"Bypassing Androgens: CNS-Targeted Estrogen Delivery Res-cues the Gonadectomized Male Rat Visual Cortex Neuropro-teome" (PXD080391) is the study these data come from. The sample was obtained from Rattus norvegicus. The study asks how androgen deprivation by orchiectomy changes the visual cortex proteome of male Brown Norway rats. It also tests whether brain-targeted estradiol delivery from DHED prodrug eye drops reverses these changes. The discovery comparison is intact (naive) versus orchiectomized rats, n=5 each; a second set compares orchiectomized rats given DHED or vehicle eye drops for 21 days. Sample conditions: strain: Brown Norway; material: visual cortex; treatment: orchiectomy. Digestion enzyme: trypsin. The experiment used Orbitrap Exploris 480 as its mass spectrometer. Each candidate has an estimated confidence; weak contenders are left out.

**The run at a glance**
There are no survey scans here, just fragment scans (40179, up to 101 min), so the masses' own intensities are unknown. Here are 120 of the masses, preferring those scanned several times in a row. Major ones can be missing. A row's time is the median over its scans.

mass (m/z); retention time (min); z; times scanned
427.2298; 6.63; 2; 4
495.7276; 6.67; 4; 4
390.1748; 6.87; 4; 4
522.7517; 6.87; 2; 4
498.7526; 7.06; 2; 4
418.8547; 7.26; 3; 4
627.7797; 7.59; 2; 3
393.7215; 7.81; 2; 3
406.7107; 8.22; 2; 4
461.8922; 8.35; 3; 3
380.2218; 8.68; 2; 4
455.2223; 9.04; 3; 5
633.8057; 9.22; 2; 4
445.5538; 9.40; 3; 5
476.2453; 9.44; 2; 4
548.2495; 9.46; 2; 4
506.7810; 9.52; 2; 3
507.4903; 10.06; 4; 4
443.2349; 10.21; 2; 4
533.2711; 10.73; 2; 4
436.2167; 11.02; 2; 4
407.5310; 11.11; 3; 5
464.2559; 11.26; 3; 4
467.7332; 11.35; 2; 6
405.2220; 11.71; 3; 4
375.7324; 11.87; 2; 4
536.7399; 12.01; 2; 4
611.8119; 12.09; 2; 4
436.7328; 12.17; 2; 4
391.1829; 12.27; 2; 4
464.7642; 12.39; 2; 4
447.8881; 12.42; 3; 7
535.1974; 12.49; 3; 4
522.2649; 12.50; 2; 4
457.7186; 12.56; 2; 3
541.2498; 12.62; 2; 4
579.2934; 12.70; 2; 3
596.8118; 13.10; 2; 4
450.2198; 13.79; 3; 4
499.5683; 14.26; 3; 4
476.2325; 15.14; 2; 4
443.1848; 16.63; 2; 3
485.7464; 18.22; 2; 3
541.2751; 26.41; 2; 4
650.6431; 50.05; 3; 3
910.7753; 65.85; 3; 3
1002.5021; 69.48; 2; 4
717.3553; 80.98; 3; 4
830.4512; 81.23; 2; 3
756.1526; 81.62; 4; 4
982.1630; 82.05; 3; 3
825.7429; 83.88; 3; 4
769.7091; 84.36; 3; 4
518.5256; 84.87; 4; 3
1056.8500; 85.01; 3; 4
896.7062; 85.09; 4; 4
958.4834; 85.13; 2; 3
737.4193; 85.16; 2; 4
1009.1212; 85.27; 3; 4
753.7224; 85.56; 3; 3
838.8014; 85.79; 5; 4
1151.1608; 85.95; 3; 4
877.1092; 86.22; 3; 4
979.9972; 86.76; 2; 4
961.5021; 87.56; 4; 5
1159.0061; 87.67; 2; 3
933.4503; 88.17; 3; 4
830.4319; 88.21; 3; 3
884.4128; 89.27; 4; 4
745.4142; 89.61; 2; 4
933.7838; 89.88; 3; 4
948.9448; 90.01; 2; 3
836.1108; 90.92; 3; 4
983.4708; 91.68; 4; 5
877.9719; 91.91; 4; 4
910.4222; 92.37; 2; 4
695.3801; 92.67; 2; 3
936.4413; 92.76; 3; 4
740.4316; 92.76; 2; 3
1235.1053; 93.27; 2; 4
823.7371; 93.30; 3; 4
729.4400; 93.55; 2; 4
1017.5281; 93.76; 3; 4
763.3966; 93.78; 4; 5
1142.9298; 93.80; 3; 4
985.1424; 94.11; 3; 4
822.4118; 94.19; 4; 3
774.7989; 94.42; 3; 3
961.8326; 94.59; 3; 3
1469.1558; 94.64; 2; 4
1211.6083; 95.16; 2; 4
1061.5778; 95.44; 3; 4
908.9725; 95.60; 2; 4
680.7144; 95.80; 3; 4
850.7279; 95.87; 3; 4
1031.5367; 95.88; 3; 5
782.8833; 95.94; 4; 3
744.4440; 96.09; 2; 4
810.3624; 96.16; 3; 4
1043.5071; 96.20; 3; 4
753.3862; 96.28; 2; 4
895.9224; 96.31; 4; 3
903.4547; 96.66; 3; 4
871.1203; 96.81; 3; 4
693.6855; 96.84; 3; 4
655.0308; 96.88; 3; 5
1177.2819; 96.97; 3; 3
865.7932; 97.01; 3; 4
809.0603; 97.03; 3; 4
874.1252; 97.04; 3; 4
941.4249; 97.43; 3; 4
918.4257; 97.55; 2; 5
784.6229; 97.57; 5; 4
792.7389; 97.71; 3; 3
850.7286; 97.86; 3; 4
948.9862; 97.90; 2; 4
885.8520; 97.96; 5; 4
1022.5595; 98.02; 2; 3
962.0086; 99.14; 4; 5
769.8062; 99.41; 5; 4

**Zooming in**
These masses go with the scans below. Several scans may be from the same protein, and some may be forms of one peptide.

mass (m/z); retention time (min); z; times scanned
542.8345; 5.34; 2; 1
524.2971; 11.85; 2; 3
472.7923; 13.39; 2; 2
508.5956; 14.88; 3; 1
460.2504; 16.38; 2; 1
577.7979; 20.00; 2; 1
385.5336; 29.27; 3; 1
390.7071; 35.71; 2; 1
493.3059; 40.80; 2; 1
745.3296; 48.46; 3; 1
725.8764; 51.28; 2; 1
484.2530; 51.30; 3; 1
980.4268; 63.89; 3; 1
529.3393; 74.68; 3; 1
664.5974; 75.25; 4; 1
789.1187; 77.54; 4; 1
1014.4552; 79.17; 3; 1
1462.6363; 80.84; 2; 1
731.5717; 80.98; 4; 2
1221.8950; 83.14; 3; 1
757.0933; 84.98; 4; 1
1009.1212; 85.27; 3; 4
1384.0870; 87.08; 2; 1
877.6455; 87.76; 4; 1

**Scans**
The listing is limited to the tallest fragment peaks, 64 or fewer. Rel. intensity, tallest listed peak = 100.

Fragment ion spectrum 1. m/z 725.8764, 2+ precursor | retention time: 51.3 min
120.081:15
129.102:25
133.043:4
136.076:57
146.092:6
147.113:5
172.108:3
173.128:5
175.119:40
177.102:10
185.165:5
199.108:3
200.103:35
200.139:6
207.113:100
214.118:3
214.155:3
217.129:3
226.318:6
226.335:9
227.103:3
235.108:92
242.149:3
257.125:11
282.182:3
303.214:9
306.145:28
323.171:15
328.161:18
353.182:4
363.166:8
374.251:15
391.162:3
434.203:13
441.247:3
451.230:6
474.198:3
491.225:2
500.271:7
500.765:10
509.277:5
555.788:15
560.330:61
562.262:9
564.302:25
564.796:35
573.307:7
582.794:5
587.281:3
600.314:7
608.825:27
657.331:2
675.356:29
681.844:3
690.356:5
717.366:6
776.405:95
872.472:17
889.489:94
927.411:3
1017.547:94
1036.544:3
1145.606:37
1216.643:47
First choice: AYAQQLTDWAKR (99%)
From: Protein kinase C and casein kinase substrate in neurons protein 1 (Pacsin1, Q9Z0W5)
Assigned peaks: 175.119 (y1+ +R) | 303.214 (y2+ +K) | 374.251 (y3+ +A) | 560.330 (y4+ +W) | 889.489 (y7+ +LTD) | 1017.547 (y8+ +Q) | 509.277 (y8++) | 1145.606 (y9+ +Q) | 573.307 (y9++) | 1216.643 (y10+ +A) | 608.825 (y10++) | 690.356 (y11++ +Y) | 235.108 (b2+ +AY) | 306.145 (b3+ +A) | 434.203 (b4+ +Q) | 562.262 (b5+ +Q) | 500.271 (y8-H2O++) | 500.765 (y8-NH3++) | 564.302 (y9-H2O++) | 564.796 (y9-NH3++) | 600.314 (y10-NH3++) | 681.844 (y11-NH3++) | 657.331 (b6-H2O+) | 207.113 (a2+) | 717.366 (p-NH3++) | 172.108 (int(AQ-CO)) | 200.103 (int(AQ)) | 200.139 (int(AK)) | 214.155 (int(QL-CO)) | 242.149 (int(QL)) | 257.125 (int(QQ)) | 328.161 (int(AQQ)) | 363.166 (int(YAQ)) | 441.247 (int(AQQL)) | 474.198 (int(TDWA)) | 491.225 (int(YAQQ)) | 136.076 (Imm-Y)

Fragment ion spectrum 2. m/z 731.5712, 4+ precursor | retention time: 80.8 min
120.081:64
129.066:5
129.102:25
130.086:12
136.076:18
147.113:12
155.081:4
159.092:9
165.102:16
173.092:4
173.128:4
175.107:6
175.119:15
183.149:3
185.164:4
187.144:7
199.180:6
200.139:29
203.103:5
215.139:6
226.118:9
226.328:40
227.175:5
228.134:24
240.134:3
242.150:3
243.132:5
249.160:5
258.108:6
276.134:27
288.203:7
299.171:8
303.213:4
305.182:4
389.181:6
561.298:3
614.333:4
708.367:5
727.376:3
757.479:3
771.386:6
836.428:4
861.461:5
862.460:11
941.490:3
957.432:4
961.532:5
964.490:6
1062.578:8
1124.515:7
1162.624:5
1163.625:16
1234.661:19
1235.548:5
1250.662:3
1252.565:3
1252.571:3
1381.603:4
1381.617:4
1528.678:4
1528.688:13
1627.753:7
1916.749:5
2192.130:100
First choice: TTPQYMEGMEQVFEQC(+57.02)QQFEEKR (99%)
From: Protein kinase C and casein kinase substrate in neurons protein 1 (Pacsin1, Q9Z0W5)
Assigned peaks: 175.119 (y1+ +R) | 303.213 (y2+ +K) | 561.298 (y4+ +EE) | 708.367 (y5+ +F) | 836.428 (y6+ +Q) | 964.490 (y7+ +Q) | 1124.515 (y8+ +C(+57.02)) | 1252.571 (y9+ +Q) | 1381.617 (y10+ +E) | 1528.688 (y11+ +F) | 1627.753 (y12+ +V) | 203.103 (b2+ +TT) | 1235.548 (y9-NH3+) | 175.107 (a2+) | 389.181 (int(PQY)) | 120.081 (Imm-F) | 136.076 (Imm-Y)

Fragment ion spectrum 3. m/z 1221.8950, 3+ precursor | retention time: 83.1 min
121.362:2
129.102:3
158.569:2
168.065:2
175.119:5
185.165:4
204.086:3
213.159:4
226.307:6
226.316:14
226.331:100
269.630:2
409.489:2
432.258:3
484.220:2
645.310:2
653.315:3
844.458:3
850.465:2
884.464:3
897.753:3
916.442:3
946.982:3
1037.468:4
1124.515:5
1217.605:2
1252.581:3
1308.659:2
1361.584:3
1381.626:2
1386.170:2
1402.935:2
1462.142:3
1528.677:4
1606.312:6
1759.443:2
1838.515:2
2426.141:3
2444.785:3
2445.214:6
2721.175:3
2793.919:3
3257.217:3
Against scan 2, this peptide measures about 740.41 Da heavier. The peaks in common include scan 2's y1+, y8+, y9+, y10+ and y11+.
First choice: VLEDVGKTTPQYMEGMEQVFEQC(+57.02)QQFEEKR (90%)
From: Protein kinase C and casein kinase substrate in neurons protein 1 (Pacsin1, Q9Z0W5)
Assigned peaks: 175.119 (y1+ +R) | 432.258 (y3+ +EK) | 1124.515 (y8+) | 1252.581 (y9+ +Q) | 1381.626 (y10+ +E) | 1528.677 (y11+ +F) | 2721.175 (y21+) | 1462.142 (y23++ +TT) | 213.159 (b2+ +VL) | 185.165 (a2+)

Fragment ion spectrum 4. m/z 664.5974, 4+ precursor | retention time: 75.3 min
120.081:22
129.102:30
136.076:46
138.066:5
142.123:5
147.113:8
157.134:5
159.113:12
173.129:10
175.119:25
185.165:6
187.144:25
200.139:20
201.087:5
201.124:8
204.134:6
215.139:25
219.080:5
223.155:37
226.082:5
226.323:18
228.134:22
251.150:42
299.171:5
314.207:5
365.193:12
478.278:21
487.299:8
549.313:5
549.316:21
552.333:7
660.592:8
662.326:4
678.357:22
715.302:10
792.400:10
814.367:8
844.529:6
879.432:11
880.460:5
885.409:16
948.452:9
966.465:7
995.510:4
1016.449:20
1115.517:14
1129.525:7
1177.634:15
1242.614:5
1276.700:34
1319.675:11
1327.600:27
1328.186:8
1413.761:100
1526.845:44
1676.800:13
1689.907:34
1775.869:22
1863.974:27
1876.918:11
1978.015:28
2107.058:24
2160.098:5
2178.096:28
First choice: HLNLAENSSYIHVYRELEQAIR (99%)
From: Protein kinase C and casein kinase substrate in neurons protein 1 (Pacsin1, Q9Z0W5)
Assigned peaks: 175.119 (y1+ +R) | 487.299 (y4+ +QAI) | 1177.634 (y9+) | 1276.700 (y10+ +V) | 1413.761 (y11+ +H) | 1526.845 (y12+ +I) | 1689.907 (y13+ +Y) | 1863.974 (y15+ +SS) | 1978.015 (y16+ +N) | 2107.058 (y17+ +E) | 2178.096 (y18+ +A) | 251.150 (b2+ +HL) | 365.193 (b3+ +N) | 478.278 (b4+ +L) | 549.313 (b5+ +A) | 678.357 (b6+ +E) | 792.400 (b7+ +N) | 879.432 (b8+ +S) | 966.465 (b9+ +S) | 1129.525 (b10+ +Y) | 1242.614 (b11+ +I) | 880.460 (y14-NH3++) | 2160.098 (y18-H2O+) | 948.452 (b9-H2O+) | 223.155 (a2+) | 1328.186 (p++) | 200.139 (int(LN-CO)) | 201.087 (int(AE)) | 228.134 (int(LN)) | 299.171 (int(NLA)) | 136.076 (Imm-Y)
Further peaks fit a co-eluting peptide: TLVMAVYDFDR [z=2] - 215.139 (b2+) | 314.207 (b3+) | 715.302 (y5+) | 885.409 (y7+) | 1016.449 (y8+) | 1115.517 (y9+)

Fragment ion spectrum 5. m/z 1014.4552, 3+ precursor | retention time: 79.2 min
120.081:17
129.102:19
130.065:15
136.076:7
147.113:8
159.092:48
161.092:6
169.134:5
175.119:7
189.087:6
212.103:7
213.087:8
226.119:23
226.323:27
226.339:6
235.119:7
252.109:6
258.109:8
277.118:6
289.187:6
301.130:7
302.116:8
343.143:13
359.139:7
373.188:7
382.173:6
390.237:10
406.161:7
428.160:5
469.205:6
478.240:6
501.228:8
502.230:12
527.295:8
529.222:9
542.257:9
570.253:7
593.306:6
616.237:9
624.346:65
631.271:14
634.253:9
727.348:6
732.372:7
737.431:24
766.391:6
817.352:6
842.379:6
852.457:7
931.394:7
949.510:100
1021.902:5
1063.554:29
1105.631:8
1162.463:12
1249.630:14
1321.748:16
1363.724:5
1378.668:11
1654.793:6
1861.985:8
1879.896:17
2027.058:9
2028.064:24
First choice: STSGPGM(+15.99)PMNWPQFEEWNPDLPHTAAK (98%)
From: Protein kinase C and casein kinase substrate in neurons protein 1 (Pacsin1, Q9Z0W5)
Assigned peaks: 147.113 (y1+ +K) | 289.187 (y3+ +AA) | 390.237 (y4+ +T) | 527.295 (y5+ +H) | 624.346 (y6+ +P) | 737.431 (y7+ +L) | 852.457 (y8+ +D) | 949.510 (y9+ +P) | 1063.554 (y10+ +N) | 1249.630 (y11+ +W) | 1378.668 (y12+ +E) | 1654.793 (y14+ +FE) | 1879.896 (y16+ +PQ) | 189.087 (b2+ +ST) | 634.253 (b7+) | 1162.463 (b11+) | 129.102 (y1-H2O+) | 258.109 (b3-H2O+) | 469.205 (b6-H2O+) | 570.253 (b7-CH4SO+) | 616.237 (b7-H2O+) | 161.092 (a2+) | 212.103 (int(NP)) | 213.087 (int(PD)) | 226.119 (int(PQ)) | 235.119 (int(PH)) | 277.118 (int(FE)) | 301.130 (int(NW)) | 302.116 (int(PGM(+15.99))) | 343.143 (int(PMN)) | 359.139 (int(GPGM(+15.99))) | 373.188 (int(PQF)) | 406.161 (int(FEE)) | 478.240 (int(PHTAA)) | 502.230 (int(PQFE)) | 529.222 (int(PMNW)) | 631.271 (int(PQFEE)) | 817.352 (int(PQFEEW)) | 120.081 (Imm-F) | 159.092 (Imm-W)

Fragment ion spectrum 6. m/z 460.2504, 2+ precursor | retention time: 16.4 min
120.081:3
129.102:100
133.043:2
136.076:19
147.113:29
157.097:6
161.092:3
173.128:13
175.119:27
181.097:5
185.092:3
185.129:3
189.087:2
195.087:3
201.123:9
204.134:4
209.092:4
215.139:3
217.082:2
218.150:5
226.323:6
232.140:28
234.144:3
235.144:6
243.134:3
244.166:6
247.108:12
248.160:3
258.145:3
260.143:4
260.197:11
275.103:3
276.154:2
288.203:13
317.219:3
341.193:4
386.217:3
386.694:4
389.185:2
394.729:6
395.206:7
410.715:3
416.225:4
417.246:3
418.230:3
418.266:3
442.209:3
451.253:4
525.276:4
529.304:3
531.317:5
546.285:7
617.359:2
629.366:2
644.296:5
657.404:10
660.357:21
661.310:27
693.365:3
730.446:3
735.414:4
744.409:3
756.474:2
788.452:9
First choice: MKELEAAK (99%)
From: Protein kinase C and casein kinase substrate in neurons protein 1 (Pacsin1, Q9Z0W5)
Assigned peaks: 147.113 (y1+ +K) | 218.150 (y2+ +A) | 418.230 (y4+ +EA) | 531.317 (y5+ +L) | 660.357 (y6+ +E) | 788.452 (y7+ +K) | 394.729 (y7++) | 260.143 (b2+ +MK) | 389.185 (b3+ +E) | 129.102 (y1-H2O+) | 201.123 (y2-NH3+) | 386.217 (y7-NH3++)

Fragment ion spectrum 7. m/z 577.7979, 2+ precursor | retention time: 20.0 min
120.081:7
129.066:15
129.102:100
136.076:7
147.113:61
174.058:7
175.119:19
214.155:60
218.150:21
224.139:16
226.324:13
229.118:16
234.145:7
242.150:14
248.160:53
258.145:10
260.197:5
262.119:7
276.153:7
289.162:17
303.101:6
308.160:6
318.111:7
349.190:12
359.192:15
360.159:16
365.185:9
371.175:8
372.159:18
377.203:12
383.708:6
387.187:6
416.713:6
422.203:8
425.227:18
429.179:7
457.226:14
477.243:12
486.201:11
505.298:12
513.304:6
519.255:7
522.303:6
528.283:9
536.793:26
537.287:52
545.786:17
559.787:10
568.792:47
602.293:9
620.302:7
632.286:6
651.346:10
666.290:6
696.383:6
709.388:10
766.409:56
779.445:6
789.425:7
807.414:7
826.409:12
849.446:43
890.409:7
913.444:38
First choice: QIM(+15.99)GGFKETK (99%)
From: Protein kinase C and casein kinase substrate in neurons protein 1 (Pacsin1, Q9Z0W5)
Assigned peaks: 147.113 (y1+ +K) | 248.160 (y2+ +T) | 377.203 (y3+ +E) | 505.298 (y4+ +K) | 709.388 (y6+ +GF) | 766.409 (y7+ +G) | 383.708 (y7++) | 913.444 (y8+ +M(+15.99)) | 457.226 (y8++) | 242.150 (b2+ +QI) | 129.102 (y1-H2O+) | 359.192 (y3-H2O+) | 849.446 (y8-CH4SO+) | 425.227 (y8-CH4SO++) | 224.139 (b2-H2O+) | 371.175 (b3-H2O+) | 372.159 (b3-NH3+) | 429.179 (b4-NH3+) | 486.201 (b5-NH3+) | 632.286 (b6-H2O+) | 890.409 (b8-NH3+) | 214.155 (a2+) | 568.792 (p-H2O++) | 258.145 (int(KE)) | 262.119 (int(GGF)) | 120.081 (Imm-F)

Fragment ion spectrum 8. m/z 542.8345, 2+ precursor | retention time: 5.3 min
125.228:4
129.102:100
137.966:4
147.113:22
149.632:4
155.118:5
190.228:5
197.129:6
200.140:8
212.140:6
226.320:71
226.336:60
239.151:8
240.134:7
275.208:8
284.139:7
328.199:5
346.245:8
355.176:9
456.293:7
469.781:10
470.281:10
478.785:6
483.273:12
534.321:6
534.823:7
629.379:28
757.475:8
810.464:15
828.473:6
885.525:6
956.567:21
First choice: KAQKPWAKK (99%)
From: Protein kinase C and casein kinase substrate in neurons protein 1 (Pacsin1, Q9Z0W5) (or a close relative)
Assigned peaks: 147.113 (y1+ +K) | 275.208 (y2+ +K) | 346.245 (y3+ +A) | 629.379 (y5+ +PW) | 757.475 (y6+ +K) | 885.525 (y7+ +Q) | 956.567 (y8+ +A) | 478.785 (y8++) | 200.140 (b2+ +KA) | 328.199 (b3+ +Q) | 456.293 (b4+ +K) | 810.464 (b7+ +PWA) | 469.781 (b8++ +K) | 129.102 (y1-H2O+) | 470.281 (y8-NH3++) | 534.321 (p-NH3++) | 355.176 (int(PWA)) | 483.273 (int(KPWA)) | 534.823 (p-NH3++ 13C)

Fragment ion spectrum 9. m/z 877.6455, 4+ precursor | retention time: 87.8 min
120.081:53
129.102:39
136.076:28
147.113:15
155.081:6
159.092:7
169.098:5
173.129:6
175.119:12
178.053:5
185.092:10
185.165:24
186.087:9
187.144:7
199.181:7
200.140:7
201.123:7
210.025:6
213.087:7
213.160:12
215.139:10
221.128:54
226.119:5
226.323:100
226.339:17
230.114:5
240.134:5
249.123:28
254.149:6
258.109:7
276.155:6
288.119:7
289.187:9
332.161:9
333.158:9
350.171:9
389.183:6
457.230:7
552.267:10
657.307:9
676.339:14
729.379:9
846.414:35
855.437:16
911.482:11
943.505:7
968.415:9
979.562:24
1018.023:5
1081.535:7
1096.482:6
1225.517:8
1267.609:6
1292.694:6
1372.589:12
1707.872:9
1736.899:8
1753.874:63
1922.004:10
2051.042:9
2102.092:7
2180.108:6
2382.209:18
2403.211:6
Relative to scan 3, this peptide measures about 156.11 Da lighter. Shared peaks include scan 3's b2+. Shifted by that mass: scan 3's y3+ to 276.155 (y2+ here), y8+ to 968.415 (y7+ here), y9+ to 1096.482 (y8+ here), y10+ to 1225.517 (y9+ here), y11+ to 1372.589 (y10+ here).
First choice: VLEDVGKTTPQYMEGMEQVFEQC(+57.02)QQFEEK (90%)
From: Protein kinase C and casein kinase substrate in neurons protein 1 (Pacsin1, Q9Z0W5)
Assigned peaks: 147.113 (y1+ +K) | 276.155 (y2+ +E) | 552.267 (y4+ +FE) | 968.415 (y7+ +C(+57.02)QQ) | 1096.482 (y8+ +Q) | 1225.517 (y9+ +E) | 1372.589 (y10+ +F) | 213.160 (b2+ +VL) | 457.230 (b4+ +ED) | 943.505 (b9+) | 129.102 (y1-H2O+) | 185.165 (a2+) | 389.183 (int(PQY)) | 120.081 (Imm-F) | 136.076 (Imm-Y)

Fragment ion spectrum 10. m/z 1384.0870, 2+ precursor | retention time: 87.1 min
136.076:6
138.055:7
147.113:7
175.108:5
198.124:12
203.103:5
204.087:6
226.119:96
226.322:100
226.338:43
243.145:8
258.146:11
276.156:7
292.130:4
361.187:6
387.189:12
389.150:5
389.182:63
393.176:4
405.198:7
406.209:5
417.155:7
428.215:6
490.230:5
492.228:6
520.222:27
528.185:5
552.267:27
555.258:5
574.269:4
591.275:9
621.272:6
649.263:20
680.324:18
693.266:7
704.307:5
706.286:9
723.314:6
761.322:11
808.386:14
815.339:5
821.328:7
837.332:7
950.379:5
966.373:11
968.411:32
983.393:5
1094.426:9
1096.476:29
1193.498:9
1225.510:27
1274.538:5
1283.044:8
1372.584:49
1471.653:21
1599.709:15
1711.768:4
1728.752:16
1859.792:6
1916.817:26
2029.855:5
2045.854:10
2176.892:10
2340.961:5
Against scan 2, the neutral mass is about 156.10 Da lighter. Recurring here: that scan's b2+. Shifted by that mass: scan 2's y2+ to 147.113 (y1+ here), y4+ to 405.198 (y3+ here), y5+ to 552.267 (y4+ here), y6+ to 680.324 (y5+ here), y7+ to 808.386 (y6+ here).
First choice: TTPQYMEGMEQVFEQC(+57.02)QQFEEK (99%)
From: Protein kinase C and casein kinase substrate in neurons protein 1 (Pacsin1, Q9Z0W5)
Assigned peaks: 147.113 (y1+ +K) | 276.156 (y2+ +E) | 405.198 (y3+ +E) | 552.267 (y4+ +F) | 680.324 (y5+ +Q) | 808.386 (y6+ +Q) | 968.411 (y7+ +C(+57.02)) | 1096.476 (y8+ +Q) | 1225.510 (y9+ +E) | 1372.584 (y10+ +F) | 1471.653 (y11+ +V) | 1599.709 (y12+ +Q) | 1728.752 (y13+ +E) | 1859.792 (y14+ +M) | 1916.817 (y15+ +G) | 2045.854 (y16+ +E) | 2176.892 (y17+ +M) | 1283.044 (y20++ +PQY) | 203.103 (b2+ +TT) | 428.215 (b4+ +PQ) | 591.275 (b5+ +Y) | 258.146 (y2-H2O+) | 387.189 (y3-H2O+) | 1274.538 (y20-NH3++) | 704.307 (b6-H2O+) | 175.108 (a2+) | 198.124 (int(PQ-CO)) | 226.119 (int(PQ)) | 292.130 (int(QY)) | 389.150 (int(MEQ)) | 389.182 (int(PQY)) | 417.155 (int(QC(+57.02)Q)) | 490.230 (int(TPQY)) | 520.222 (int(PQYM)) | 649.263 (int(PQYME)) | 706.286 (int(PQYMEG)) | 136.076 (Imm-Y)

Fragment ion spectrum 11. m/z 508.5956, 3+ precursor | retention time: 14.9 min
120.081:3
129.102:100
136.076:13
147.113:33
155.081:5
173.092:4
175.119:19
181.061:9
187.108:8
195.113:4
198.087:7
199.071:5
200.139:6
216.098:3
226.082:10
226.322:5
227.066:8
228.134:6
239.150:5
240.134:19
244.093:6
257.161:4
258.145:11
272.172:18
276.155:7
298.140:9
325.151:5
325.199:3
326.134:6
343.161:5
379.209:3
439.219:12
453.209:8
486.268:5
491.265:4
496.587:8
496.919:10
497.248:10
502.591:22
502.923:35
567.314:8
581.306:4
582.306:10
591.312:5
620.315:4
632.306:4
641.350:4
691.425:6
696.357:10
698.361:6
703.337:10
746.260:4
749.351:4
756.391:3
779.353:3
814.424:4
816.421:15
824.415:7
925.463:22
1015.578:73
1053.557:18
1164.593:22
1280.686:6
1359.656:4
First choice: QDVQKTQEKYEK (99%)
From: Protein kinase C and casein kinase substrate in neurons protein 1 (Pacsin1, Q9Z0W5)
Assigned peaks: 147.113 (y1+ +K) | 276.155 (y2+ +E) | 439.219 (y3+ +Y) | 567.314 (y4+ +K) | 696.357 (y5+ +E) | 824.415 (y6+ +Q) | 925.463 (y7+ +T) | 1053.557 (y8+ +K) | 591.312 (y9++ +Q) | 1280.686 (y10+ +V) | 698.361 (y11++ +D) | 244.093 (b2+ +QD) | 343.161 (b3+ +V) | 129.102 (y1-H2O+) | 258.145 (y2-H2O+) | 1164.593 (y9-NH3+) | 582.306 (y9-H2O++) | 226.082 (b2-H2O+) | 227.066 (b2-NH3+) | 325.151 (b3-H2O+) | 326.134 (b3-NH3+) | 453.209 (b4-H2O+) | 581.306 (b5-H2O+) | 1359.656 (b11-H2O+) | 216.098 (a2+) | 502.591 (p-H2O+++) | 502.923 (p-NH3+++) | 200.139 (int(VQ-CO)) | 228.134 (int(VQ)) | 257.161 (int(QK)) | 486.268 (int(QKTQ)) | 136.076 (Imm-Y)

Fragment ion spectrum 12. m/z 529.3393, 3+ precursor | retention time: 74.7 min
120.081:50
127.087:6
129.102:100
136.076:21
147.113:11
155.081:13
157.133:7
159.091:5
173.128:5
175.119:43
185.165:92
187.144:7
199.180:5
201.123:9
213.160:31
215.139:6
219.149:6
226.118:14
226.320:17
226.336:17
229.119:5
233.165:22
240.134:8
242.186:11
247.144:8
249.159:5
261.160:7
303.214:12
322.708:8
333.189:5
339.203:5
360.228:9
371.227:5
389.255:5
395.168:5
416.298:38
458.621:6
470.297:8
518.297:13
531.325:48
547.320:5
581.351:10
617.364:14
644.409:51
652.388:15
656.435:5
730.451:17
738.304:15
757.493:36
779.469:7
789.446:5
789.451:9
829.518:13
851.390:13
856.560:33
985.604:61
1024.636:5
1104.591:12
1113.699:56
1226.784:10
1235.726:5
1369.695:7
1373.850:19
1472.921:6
First choice: LVFLKEVLLDIKR (99%)
From: Protein kinase C and casein kinase substrate in neurons protein 1 (Pacsin1, Q9Z0W5)
Assigned peaks: 175.119 (y1+ +R) | 303.214 (y2+ +K) | 416.298 (y3+ +I) | 531.325 (y4+ +D) | 644.409 (y5+ +L) | 322.708 (y5++) | 757.493 (y6+ +L) | 856.560 (y7+ +V) | 985.604 (y8+ +E) | 1113.699 (y9+ +K) | 1226.784 (y10+ +L) | 1373.850 (y11+ +F) | 458.621 (y11+++) | 1472.921 (y12+ +V) | 213.160 (b2+ +LV) | 360.228 (b3+ +F) | 730.451 (b6+ +LKE) | 829.518 (b7+ +V) | 185.165 (a2+) | 201.123 (int(EV-CO)) | 219.149 (int(VF-CO)) | 229.119 (int(EV)) | 233.165 (int(FL-CO)) | 242.186 (int(LK)) | 247.144 (int(VF)) | 261.160 (int(FL)) | 371.227 (int(LKE)) | 389.255 (int(FLK)) | 470.297 (int(LKEV)) | 518.297 (int(FLKE)) | 120.081 (Imm-F)

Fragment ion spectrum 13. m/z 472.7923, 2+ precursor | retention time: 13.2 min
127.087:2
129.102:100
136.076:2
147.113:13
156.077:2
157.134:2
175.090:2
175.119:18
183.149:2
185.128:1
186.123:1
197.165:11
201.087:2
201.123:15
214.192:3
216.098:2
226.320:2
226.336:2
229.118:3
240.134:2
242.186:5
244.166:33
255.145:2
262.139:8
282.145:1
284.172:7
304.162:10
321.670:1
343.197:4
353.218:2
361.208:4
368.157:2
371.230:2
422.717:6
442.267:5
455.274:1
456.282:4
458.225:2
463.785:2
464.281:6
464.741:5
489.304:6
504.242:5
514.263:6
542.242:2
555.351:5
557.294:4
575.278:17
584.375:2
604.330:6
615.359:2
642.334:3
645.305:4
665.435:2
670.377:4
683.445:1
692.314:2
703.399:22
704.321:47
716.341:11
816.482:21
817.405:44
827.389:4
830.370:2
First choice: KLVDKVDK (99%)
From: Protein kinase C and casein kinase substrate in neurons protein 1 (Pacsin1, Q9Z0W5)
Assigned peaks: 147.113 (y1+ +K) | 262.139 (y2+ +D) | 361.208 (y3+ +V) | 489.304 (y4+ +K) | 604.330 (y5+ +D) | 703.399 (y6+ +V) | 816.482 (y7+ +L) | 242.186 (b2+ +KL) | 456.282 (b4+ +VD) | 584.375 (b5+ +K) | 683.445 (b6+ +V) | 129.102 (y1-H2O+) | 343.197 (y3-H2O+) | 665.435 (b6-H2O+) | 214.192 (a2+) | 463.785 (p-H2O++) | 464.281 (p-NH3++) | 442.267 (int(VDKV)) | 458.225 (int(DKVD))

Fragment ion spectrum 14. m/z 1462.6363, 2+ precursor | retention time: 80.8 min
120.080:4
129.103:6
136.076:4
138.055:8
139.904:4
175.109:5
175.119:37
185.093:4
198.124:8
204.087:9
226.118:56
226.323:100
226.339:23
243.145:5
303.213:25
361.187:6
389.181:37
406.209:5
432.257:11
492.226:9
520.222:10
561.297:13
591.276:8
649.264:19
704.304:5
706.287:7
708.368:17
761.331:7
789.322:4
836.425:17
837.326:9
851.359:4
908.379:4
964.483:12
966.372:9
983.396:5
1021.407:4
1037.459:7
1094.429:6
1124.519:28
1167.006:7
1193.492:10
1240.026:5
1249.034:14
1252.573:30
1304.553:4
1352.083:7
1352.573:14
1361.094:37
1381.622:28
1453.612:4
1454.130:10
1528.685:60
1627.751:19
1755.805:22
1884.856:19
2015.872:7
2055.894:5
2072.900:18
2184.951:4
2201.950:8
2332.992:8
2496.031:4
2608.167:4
First choice: TTPQYMEGMEQVFEQC(+57.02)QQFEEKR selected as M+1 (99%)
From: Protein kinase C and casein kinase substrate in neurons protein 1 (Pacsin1, Q9Z0W5)
Assigned peaks: 175.119 (y1+ +R) | 303.213 (y2+ +K) | 432.257 (y3+ +E) | 561.297 (y4+ +E) | 708.368 (y5+ +F) | 836.425 (y6+ +Q) | 964.483 (y7+ +Q) | 1124.519 (y8+ +C(+57.02)) | 1252.573 (y9+ +Q) | 1381.622 (y10+ +E) | 1528.685 (y11+ +F) | 1627.751 (y12+ +V) | 1755.805 (y13+ +Q) | 1884.856 (y14+ +E) | 2015.872 (y15+ +M) | 2072.900 (y16+ +G) | 2201.950 (y17+ +E) | 2332.992 (y18+ +M) | 1167.006 (y18++) | 2496.031 (y19+ +Y) | 1361.094 (y21++ +PQ) | 591.276 (b5+) | 851.359 (b7+ +ME) | 908.379 (b8+ +G) | 2055.894 (y16-NH3+) | 2184.951 (y17-NH3+) | 1240.026 (y19-NH3++) | 1352.083 (y21-H2O++) | 1352.573 (y21-NH3++) | 185.093 (b2-H2O+) | 704.304 (b6-H2O+) | 1021.407 (b9-H2O+) | 175.109 (a2+) | 1453.612 (p-NH3++) | 198.124 (int(PQ-CO)) | 226.118 (int(PQ)) | 389.181 (int(PQY)) | 520.222 (int(PQYM)) | 649.264 (int(PQYME)) | 706.287 (int(PQYMEG)) | 120.080 (Imm-F) | 136.076 (Imm-Y)

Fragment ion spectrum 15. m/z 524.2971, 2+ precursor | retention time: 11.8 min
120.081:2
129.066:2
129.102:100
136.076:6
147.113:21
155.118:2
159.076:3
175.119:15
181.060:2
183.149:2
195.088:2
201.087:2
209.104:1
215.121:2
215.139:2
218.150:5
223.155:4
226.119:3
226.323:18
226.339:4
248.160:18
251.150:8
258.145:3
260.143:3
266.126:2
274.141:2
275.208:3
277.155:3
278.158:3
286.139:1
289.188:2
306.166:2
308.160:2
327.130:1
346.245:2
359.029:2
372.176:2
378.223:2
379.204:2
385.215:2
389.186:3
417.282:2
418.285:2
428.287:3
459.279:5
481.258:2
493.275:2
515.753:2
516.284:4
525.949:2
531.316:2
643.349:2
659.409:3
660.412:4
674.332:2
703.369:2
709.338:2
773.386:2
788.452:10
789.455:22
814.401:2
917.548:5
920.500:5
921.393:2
Relative to scan 6, the neutral mass is about 128.09 Da heavier. The peaks in common include scan 6's b2+, b3+ and y1+. Moved by the same mass: scan 6's y2+ to 346.245 (y3+ here), y5+ to 659.409 (y6+ here), y6+ to 788.452 (y7+ here).
First choice: MKELEAAKK (90%)
From: Protein kinase C and casein kinase substrate in neurons protein 1 (Pacsin1, Q9Z0W5)
Assigned peaks: 147.113 (y1+ +K) | 275.208 (y2+ +K) | 346.245 (y3+ +A) | 417.282 (y4+ +A) | 659.409 (y6+ +LE) | 788.452 (y7+ +E) | 260.143 (b2+ +MK) | 389.186 (b3+ +E) | 773.386 (b7+) | 129.102 (y1-H2O+)

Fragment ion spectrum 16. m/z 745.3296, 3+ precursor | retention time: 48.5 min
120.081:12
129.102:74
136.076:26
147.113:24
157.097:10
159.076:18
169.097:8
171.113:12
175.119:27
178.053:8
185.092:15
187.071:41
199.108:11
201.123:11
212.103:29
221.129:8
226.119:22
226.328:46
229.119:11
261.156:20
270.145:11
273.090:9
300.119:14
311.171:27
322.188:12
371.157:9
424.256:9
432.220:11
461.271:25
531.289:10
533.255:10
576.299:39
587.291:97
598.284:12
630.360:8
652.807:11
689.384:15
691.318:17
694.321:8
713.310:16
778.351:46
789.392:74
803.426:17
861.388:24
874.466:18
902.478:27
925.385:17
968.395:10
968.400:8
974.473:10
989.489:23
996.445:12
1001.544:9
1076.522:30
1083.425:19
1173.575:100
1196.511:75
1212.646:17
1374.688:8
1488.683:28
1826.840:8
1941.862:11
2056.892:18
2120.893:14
First choice: IDDGHRLC(+57.02)NDLM(+15.99)SC(+57.02)VQER (99%)
From: Protein kinase C and casein kinase substrate in neurons protein 1 (Pacsin1, Q9Z0W5)
Assigned peaks: 175.119 (y1+ +R) | 432.220 (y3+ +QE) | 531.289 (y4+ +V) | 691.318 (y5+ +C(+57.02)) | 778.351 (y6+ +S) | 925.385 (y7+ +M(+15.99)) | 2120.893 (y17+) | 229.119 (b2+ +ID) | 694.321 (b6+) | 1196.511 (b10+) | 861.388 (y7-CH4SO+) | 974.473 (y8-CH4SO+) | 1826.840 (y15-CH4SO+) | 1941.862 (y16-CH4SO+) | 2056.892 (y17-CH4SO+) | 201.123 (a2+)
Further peaks fit a co-eluting peptide: YNPNVLPVQC(+57.02)TGK [z=2] - 147.113 (y1+) | 789.392 (y7+) | 902.478 (y8+) | 1001.544 (y9+) | 1212.646 (y11+)

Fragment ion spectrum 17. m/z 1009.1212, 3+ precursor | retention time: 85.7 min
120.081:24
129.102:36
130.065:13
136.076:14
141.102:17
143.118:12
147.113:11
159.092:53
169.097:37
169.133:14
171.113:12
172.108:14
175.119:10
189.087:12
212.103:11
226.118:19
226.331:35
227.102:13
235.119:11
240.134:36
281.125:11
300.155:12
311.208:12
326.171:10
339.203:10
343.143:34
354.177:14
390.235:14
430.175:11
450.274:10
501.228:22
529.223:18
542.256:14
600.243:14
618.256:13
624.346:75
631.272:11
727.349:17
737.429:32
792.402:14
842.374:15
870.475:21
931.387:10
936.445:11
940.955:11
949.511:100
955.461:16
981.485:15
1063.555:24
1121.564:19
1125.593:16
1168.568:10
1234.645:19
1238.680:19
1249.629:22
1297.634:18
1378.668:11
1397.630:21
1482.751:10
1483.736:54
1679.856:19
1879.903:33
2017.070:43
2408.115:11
Compared with scan 5, the neutral mass is about 16.00 Da lighter. Recurring here: scan 5's y4+, y6+, y7+, y9+, y10+, y11+, y12+ and y16+. Moved by the same mass: scan 5's b7+ to 618.256.
First choice: STSGPGMPMNWPQFEEWNPDLPHTAAK (90%)
From: Protein kinase C and casein kinase substrate in neurons protein 1 (Pacsin1, Q9Z0W5)
Assigned peaks: 147.113 (y1+ +K) | 390.235 (y4+ +TAA) | 624.346 (y6+ +PH) | 737.429 (y7+ +L) | 949.511 (y9+ +PD) | 1063.555 (y10+ +N) | 1249.629 (y11+ +W) | 1378.668 (y12+ +E) | 1879.903 (y16+) | 2408.115 (y20+) | 189.087 (b2+ +ST) | 618.256 (b7+) | 129.102 (y1-H2O+) | 600.243 (b7-H2O+) | 212.103 (int(GPG)) | 326.171 (int(PDL)) | 343.143 (int(PMN)) | 430.175 (int(EWN)) | 529.223 (int(PMNW)) | 631.272 (int(PQFEE)) | 120.081 (Imm-F) | 159.092 (Imm-W)

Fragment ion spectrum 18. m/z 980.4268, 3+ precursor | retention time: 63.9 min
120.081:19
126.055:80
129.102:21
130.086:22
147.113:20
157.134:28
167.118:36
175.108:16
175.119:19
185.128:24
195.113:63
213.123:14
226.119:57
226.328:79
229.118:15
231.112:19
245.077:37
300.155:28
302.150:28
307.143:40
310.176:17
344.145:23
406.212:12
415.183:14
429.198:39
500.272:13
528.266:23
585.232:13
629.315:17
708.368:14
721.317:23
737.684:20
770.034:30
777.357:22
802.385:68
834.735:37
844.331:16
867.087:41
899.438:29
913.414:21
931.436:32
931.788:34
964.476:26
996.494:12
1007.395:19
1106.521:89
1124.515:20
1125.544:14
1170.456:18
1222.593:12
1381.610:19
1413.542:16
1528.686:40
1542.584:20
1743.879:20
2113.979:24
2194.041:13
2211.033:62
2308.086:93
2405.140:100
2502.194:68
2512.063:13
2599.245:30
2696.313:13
Against scan 2, the neutral mass is about 16.00 Da heavier. Recurring here: that scan's y1+, y5+, y7+, y8+, y10+ and y11+.
First choice: TTPQYM(+15.99)EGMEQVFEQC(+57.02)QQFEEKR (50%) or TTPQYMEGM(+15.99)EQVFEQC(+57.02)QQFEEKR (40%)
The peaks do not settle the modification site.
From: Protein kinase C and casein kinase substrate in neurons protein 1 (Pacsin1, Q9Z0W5)
Assigned peaks for the leading candidate: 175.119 (y1+ +R) | 708.368 (y5+) | 964.476 (y7+ +QQ) | 1124.515 (y8+ +C(+57.02)) | 1381.610 (y10+ +EQ) | 1528.686 (y11+ +F) | 2512.063 (y19+) | 300.155 (b3+ +TTP) | 175.108 (a2+) | 120.081 (Imm-F)
Further peaks fit a co-eluting peptide: ALDEVTSSQPPPPPPPPPPAQEAQESAPRLDGEEVC(+57.02)K [z=4] - 147.113 (y1+) | 185.128 (b2+) | 307.143 (y2+) | 406.212 (y3+) | 429.198 (b4+) | 528.266 (b5+) | 629.315 (b6+) | 721.317 (y6+) | 931.436 (b9+) | 1125.544 (b11+) | 1222.593 (b12+) | 2113.979 (y19+) | 2211.033 (y20+) | 2308.086 (y21+) | 2405.140 (y22+) | 2502.194 (y23+) | 2599.245 (y24+) | 2696.313 (y25+)

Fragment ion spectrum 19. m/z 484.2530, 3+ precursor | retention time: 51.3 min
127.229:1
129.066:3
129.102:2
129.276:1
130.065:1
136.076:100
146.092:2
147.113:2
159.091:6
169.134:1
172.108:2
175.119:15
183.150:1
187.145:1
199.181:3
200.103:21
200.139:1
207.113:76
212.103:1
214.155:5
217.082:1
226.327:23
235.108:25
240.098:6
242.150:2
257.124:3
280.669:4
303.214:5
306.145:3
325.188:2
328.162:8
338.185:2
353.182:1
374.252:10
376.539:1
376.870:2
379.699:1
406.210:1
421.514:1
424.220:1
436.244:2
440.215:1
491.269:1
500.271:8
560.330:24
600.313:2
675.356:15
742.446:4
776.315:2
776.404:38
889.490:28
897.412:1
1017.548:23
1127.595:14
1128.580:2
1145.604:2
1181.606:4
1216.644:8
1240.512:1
Same neutral mass as scan 1, at another charge and at about the same time. Recurring here: that scan's y1+, y2+, y3+, y4+, y7+, y8+, y9+ and y10+.
First choice: AYAQQLTDWAKR (99%)
From: Protein kinase C and casein kinase substrate in neurons protein 1 (Pacsin1, Q9Z0W5)
Assigned peaks: 175.119 (y1+ +R) | 303.214 (y2+ +K) | 374.252 (y3+ +A) | 560.330 (y4+ +W) | 280.669 (y4++) | 338.185 (y5++ +D) | 889.490 (y7+ +LT) | 1017.548 (y8+ +Q) | 1145.604 (y9+ +Q) | 1216.644 (y10+ +A) | 235.108 (b2+ +AY) | 306.145 (b3+ +A) | 379.699 (y6-H2O++) | 436.244 (y7-H2O++) | 500.271 (y8-H2O++) | 1127.595 (y9-H2O+) | 1128.580 (y9-NH3+) | 600.313 (y10-NH3++) | 207.113 (a2+) | 172.108 (int(AQ-CO)) | 200.103 (int(AQ)) | 200.139 (int(AK)) | 214.155 (int(QL-CO)) | 217.082 (int(TD)) | 242.150 (int(QL)) | 257.124 (int(QQ)) | 328.162 (int(AQQ)) | 136.076 (Imm-Y) | 159.091 (Imm-W)

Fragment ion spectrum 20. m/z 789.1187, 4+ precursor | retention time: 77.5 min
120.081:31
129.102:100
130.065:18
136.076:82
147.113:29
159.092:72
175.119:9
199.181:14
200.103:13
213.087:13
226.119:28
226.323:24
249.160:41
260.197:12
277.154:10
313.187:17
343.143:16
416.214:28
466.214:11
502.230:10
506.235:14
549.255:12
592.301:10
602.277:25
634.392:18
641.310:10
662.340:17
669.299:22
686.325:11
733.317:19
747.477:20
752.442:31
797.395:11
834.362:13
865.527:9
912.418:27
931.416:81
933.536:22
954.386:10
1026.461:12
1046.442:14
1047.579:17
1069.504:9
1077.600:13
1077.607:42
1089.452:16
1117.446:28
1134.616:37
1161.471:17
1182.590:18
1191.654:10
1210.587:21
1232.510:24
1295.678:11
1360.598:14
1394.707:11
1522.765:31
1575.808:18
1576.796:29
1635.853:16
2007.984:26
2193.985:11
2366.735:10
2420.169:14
Against scan 17, this peptide measures about 128.10 Da heavier. The peaks in common include that scan's y1+. Shifted by that mass: scan 17's y6+ to 752.442 (y7+ here), y7+ to 865.527 (y8+ here), y9+ to 1077.607 (y10+ here), y10+ to 1191.654 (y11+ here), y16+ to 2007.984 (y17+ here).
First choice: STSGPGMPMNWPQFEEWNPDLPHTAAKK (60%)
From: Protein kinase C and casein kinase substrate in neurons protein 1 (Pacsin1, Q9Z0W5), if the peptide is right
Assigned peaks: 147.113 (y1+ +K) | 752.442 (y7+) | 865.527 (y8+ +L) | 1077.607 (y10+ +PD) | 1191.654 (y11+ +N) | 2007.984 (y17+) | 129.102 (y1-H2O+) | 120.081 (Imm-F) | 159.092 (Imm-W)
Further peaks fit a co-eluting peptide: IYDM(+15.99)DKDGYISNGELFQVLK [z=3] - 260.197 (y2+) | 277.154 (b2+) | 634.392 (y5+) | 747.477 (y6+) | 933.536 (y8+) | 954.386 (b8+) | 1047.579 (y9+) | 1117.446 (b9+) | 1134.616 (y10+)

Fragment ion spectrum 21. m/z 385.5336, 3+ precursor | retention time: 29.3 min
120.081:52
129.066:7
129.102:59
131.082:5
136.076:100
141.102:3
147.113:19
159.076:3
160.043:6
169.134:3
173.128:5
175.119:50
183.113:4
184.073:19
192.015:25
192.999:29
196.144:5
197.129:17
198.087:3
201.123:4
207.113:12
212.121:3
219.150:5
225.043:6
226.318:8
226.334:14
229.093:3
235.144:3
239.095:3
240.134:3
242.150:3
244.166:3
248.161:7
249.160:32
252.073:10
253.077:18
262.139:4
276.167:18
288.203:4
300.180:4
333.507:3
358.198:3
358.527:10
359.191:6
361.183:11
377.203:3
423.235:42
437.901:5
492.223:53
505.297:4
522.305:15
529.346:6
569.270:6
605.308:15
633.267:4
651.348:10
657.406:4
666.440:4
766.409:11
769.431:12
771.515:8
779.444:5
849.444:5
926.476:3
The same neutral mass as scan 7, at another charge, but 9 min later. Recurring here: scan 7's b2+, y1+, y2+, y3+, y4+ and y7+.
First choice: QIM(+15.99)GGFKETK (90%)
From: Protein kinase C and casein kinase substrate in neurons protein 1 (Pacsin1, Q9Z0W5)
Assigned peaks: 147.113 (y1+ +K) | 248.161 (y2+ +T) | 377.203 (y3+ +E) | 505.297 (y4+ +K) | 766.409 (y7+ +GGF) | 242.150 (b2+ +QI) | 129.102 (y1-H2O+) | 359.191 (y3-H2O+) | 849.444 (y8-CH4SO+) | 633.267 (b6-NH3+) | 120.081 (Imm-F)
Further peaks fit a co-eluting peptide: GGNM(+15.99)KEVFTR [z=3] - 175.119 (y1+) | 229.093 (b3+) | 276.167 (y2+) | 423.235 (y3+) | 522.305 (y4+) | 651.348 (y5+) | 779.444 (y6+) | 926.476 (y7+)

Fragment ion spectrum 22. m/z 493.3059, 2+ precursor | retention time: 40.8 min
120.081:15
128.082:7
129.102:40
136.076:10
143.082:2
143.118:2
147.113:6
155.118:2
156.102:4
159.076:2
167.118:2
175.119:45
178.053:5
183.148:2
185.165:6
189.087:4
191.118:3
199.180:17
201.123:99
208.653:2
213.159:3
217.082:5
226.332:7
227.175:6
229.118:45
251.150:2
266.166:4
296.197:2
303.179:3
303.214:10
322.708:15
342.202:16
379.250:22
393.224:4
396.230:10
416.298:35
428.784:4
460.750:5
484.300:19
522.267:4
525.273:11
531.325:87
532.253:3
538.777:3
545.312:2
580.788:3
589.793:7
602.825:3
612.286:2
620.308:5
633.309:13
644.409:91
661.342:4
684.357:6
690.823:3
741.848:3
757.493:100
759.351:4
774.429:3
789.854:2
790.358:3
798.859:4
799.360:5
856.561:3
Relative to scan 12, this peptide measures about 600.40 Da lighter. Recurring here: scan 12's y1+, y2+, y3+, y4+, y5+, y5++, y6+ and y7+. Moved by the same mass: scan 12's b7+ to 229.118 (b2+ here).
First choice: EVLLDIKR (99%)
From: Protein kinase C and casein kinase substrate in neurons protein 1 (Pacsin1, Q9Z0W5)
Assigned peaks: 175.119 (y1+ +R) | 303.214 (y2+ +K) | 416.298 (y3+ +I) | 531.325 (y4+ +D) | 266.166 (y4++) | 644.409 (y5+ +L) | 322.708 (y5++) | 757.493 (y6+ +L) | 379.250 (y6++) | 856.561 (y7+ +V) | 428.784 (y7++) | 229.118 (b2+ +EV) | 342.202 (b3+ +L) | 201.123 (a2+) | 484.300 (p-H2O++) | 185.165 (int(VL-CO)) | 199.180 (int(LL-CO)) | 213.159 (int(VL)) | 227.175 (int(LL))

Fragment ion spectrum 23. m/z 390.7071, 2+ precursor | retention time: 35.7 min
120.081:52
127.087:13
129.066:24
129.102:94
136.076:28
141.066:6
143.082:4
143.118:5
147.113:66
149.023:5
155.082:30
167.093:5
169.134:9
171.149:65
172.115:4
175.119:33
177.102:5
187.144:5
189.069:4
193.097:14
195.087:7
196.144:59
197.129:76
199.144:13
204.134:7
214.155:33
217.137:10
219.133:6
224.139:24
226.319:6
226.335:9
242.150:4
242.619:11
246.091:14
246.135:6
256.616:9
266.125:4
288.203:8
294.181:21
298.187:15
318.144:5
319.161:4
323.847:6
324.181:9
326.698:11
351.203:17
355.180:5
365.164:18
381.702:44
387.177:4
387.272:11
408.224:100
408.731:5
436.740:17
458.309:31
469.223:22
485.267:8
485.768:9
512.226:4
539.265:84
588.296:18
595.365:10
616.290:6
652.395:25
Relative to scan 7, this peptide measures about 374.18 Da lighter. Shared peaks include that scan's b2+ and y1+. Moved by the same mass: scan 7's y8+ to 539.265 (y5+ here).
First choice: QIMGGFK (99%)
From: Protein kinase C and casein kinase substrate in neurons protein 1 (Pacsin1, Q9Z0W5)
Assigned peaks: 147.113 (y1+ +K) | 294.181 (y2+ +F) | 351.203 (y3+ +G) | 408.224 (y4+ +G) | 539.265 (y5+ +M) | 242.150 (b2+ +QI) | 129.102 (y1-H2O+) | 224.139 (b2-H2O+) | 355.180 (b3-H2O+) | 469.223 (b5-H2O+) | 616.290 (b6-H2O+) | 214.155 (a2+) | 381.702 (p-H2O++) | 246.091 (int(MGG)) | 120.081 (Imm-F)

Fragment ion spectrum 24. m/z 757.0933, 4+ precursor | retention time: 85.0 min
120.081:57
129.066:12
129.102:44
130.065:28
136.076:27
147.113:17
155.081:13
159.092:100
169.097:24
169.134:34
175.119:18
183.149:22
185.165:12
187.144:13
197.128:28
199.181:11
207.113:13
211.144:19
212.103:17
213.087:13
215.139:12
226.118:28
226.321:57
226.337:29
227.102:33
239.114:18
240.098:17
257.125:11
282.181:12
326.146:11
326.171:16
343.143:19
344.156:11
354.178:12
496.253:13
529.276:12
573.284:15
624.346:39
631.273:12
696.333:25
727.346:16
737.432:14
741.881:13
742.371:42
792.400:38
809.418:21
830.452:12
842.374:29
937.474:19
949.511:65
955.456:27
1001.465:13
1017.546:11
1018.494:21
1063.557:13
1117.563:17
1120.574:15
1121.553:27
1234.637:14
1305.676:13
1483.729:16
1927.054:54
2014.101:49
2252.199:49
Same neutral mass as scan 17, in a different charge state. Recurring here: scan 17's y1+, y6+, y7+, y9+ and y10+.
First choice: STSGPGMPMNWPQFEEWNPDLPHTAAK (60%)
From: Protein kinase C and casein kinase substrate in neurons protein 1 (Pacsin1, Q9Z0W5), if the peptide is right
Assigned peaks: 147.113 (y1+ +K) | 624.346 (y6+) | 737.432 (y7+ +L) | 949.511 (y9+ +PD) | 1063.557 (y10+ +N) | 727.346 (y18+++) | 129.102 (y1-H2O+) | 212.103 (int(GPG)) | 326.171 (int(PDL)) | 343.143 (int(PMN)) | 631.273 (int(PQFEE)) | 120.081 (Imm-F) | 159.092 (Imm-W)

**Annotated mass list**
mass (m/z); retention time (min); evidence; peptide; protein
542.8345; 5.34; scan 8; KAQKPWAKK; Pacsin1 (or a close relative)
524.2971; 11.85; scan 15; MKELEAAKK; Pacsin1
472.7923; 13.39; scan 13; KLVDKVDK; Pacsin1
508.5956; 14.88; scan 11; QDVQKTQEKYEK; Pacsin1
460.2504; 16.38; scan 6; MKELEAAK; Pacsin1
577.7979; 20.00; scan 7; QIM(+15.99)GGFKETK; Pacsin1
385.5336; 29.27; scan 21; QIM(+15.99)GGFKETK; Pacsin1
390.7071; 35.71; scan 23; QIMGGFK; Pacsin1
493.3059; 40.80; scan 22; EVLLDIKR; Pacsin1
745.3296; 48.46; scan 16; IDDGHRLC(+57.02)NDLM(+15.99)SC(+57.02)VQER; Pacsin1
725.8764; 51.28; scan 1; AYAQQLTDWAKR; Pacsin1
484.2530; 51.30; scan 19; AYAQQLTDWAKR; Pacsin1
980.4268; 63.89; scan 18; TTPQYM(+15.99)EGMEQVFEQC(+57.02)QQFEEKR (site uncertain); Pacsin1
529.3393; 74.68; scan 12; LVFLKEVLLDIKR; Pacsin1
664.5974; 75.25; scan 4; HLNLAENSSYIHVYRELEQAIR; Pacsin1
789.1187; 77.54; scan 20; STSGPGMPMNWPQFEEWNPDLPHTAAKK (uncertain); Pacsin1, if the peptide is right
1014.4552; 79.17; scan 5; STSGPGM(+15.99)PMNWPQFEEWNPDLPHTAAK; Pacsin1
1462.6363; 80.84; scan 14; TTPQYMEGMEQVFEQC(+57.02)QQFEEKR selected as M+1; Pacsin1
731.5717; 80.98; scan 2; TTPQYMEGMEQVFEQC(+57.02)QQFEEKR; Pacsin1
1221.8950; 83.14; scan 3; VLEDVGKTTPQYMEGMEQVFEQC(+57.02)QQFEEKR; Pacsin1
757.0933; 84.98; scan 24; STSGPGMPMNWPQFEEWNPDLPHTAAK (uncertain); Pacsin1, if the peptide is right
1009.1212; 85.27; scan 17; STSGPGMPMNWPQFEEWNPDLPHTAAK; Pacsin1
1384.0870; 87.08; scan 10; TTPQYMEGMEQVFEQC(+57.02)QQFEEK; Pacsin1
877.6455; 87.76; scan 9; VLEDVGKTTPQYMEGMEQVFEQC(+57.02)QQFEEK; Pacsin1

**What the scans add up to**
- Scans 1, 2, 3, 4, 5, 6, 7, 8, 9, 10, 11, 12, 13, 14, 15, 16, 17, 18, 19, 21, 22 and 23: 17 peptides of Protein kinase C and casein kinase substrate in neurons protein 1 (Pacsin1, Q9Z0W5). These scans cover residues 29-46, 52-63, 121-130, 138-155, 187-194, 197-273 and 286-312 of its 441 residues. 1 of the peptides could also come from a close relative. Scans 20 and 24 may belong here too.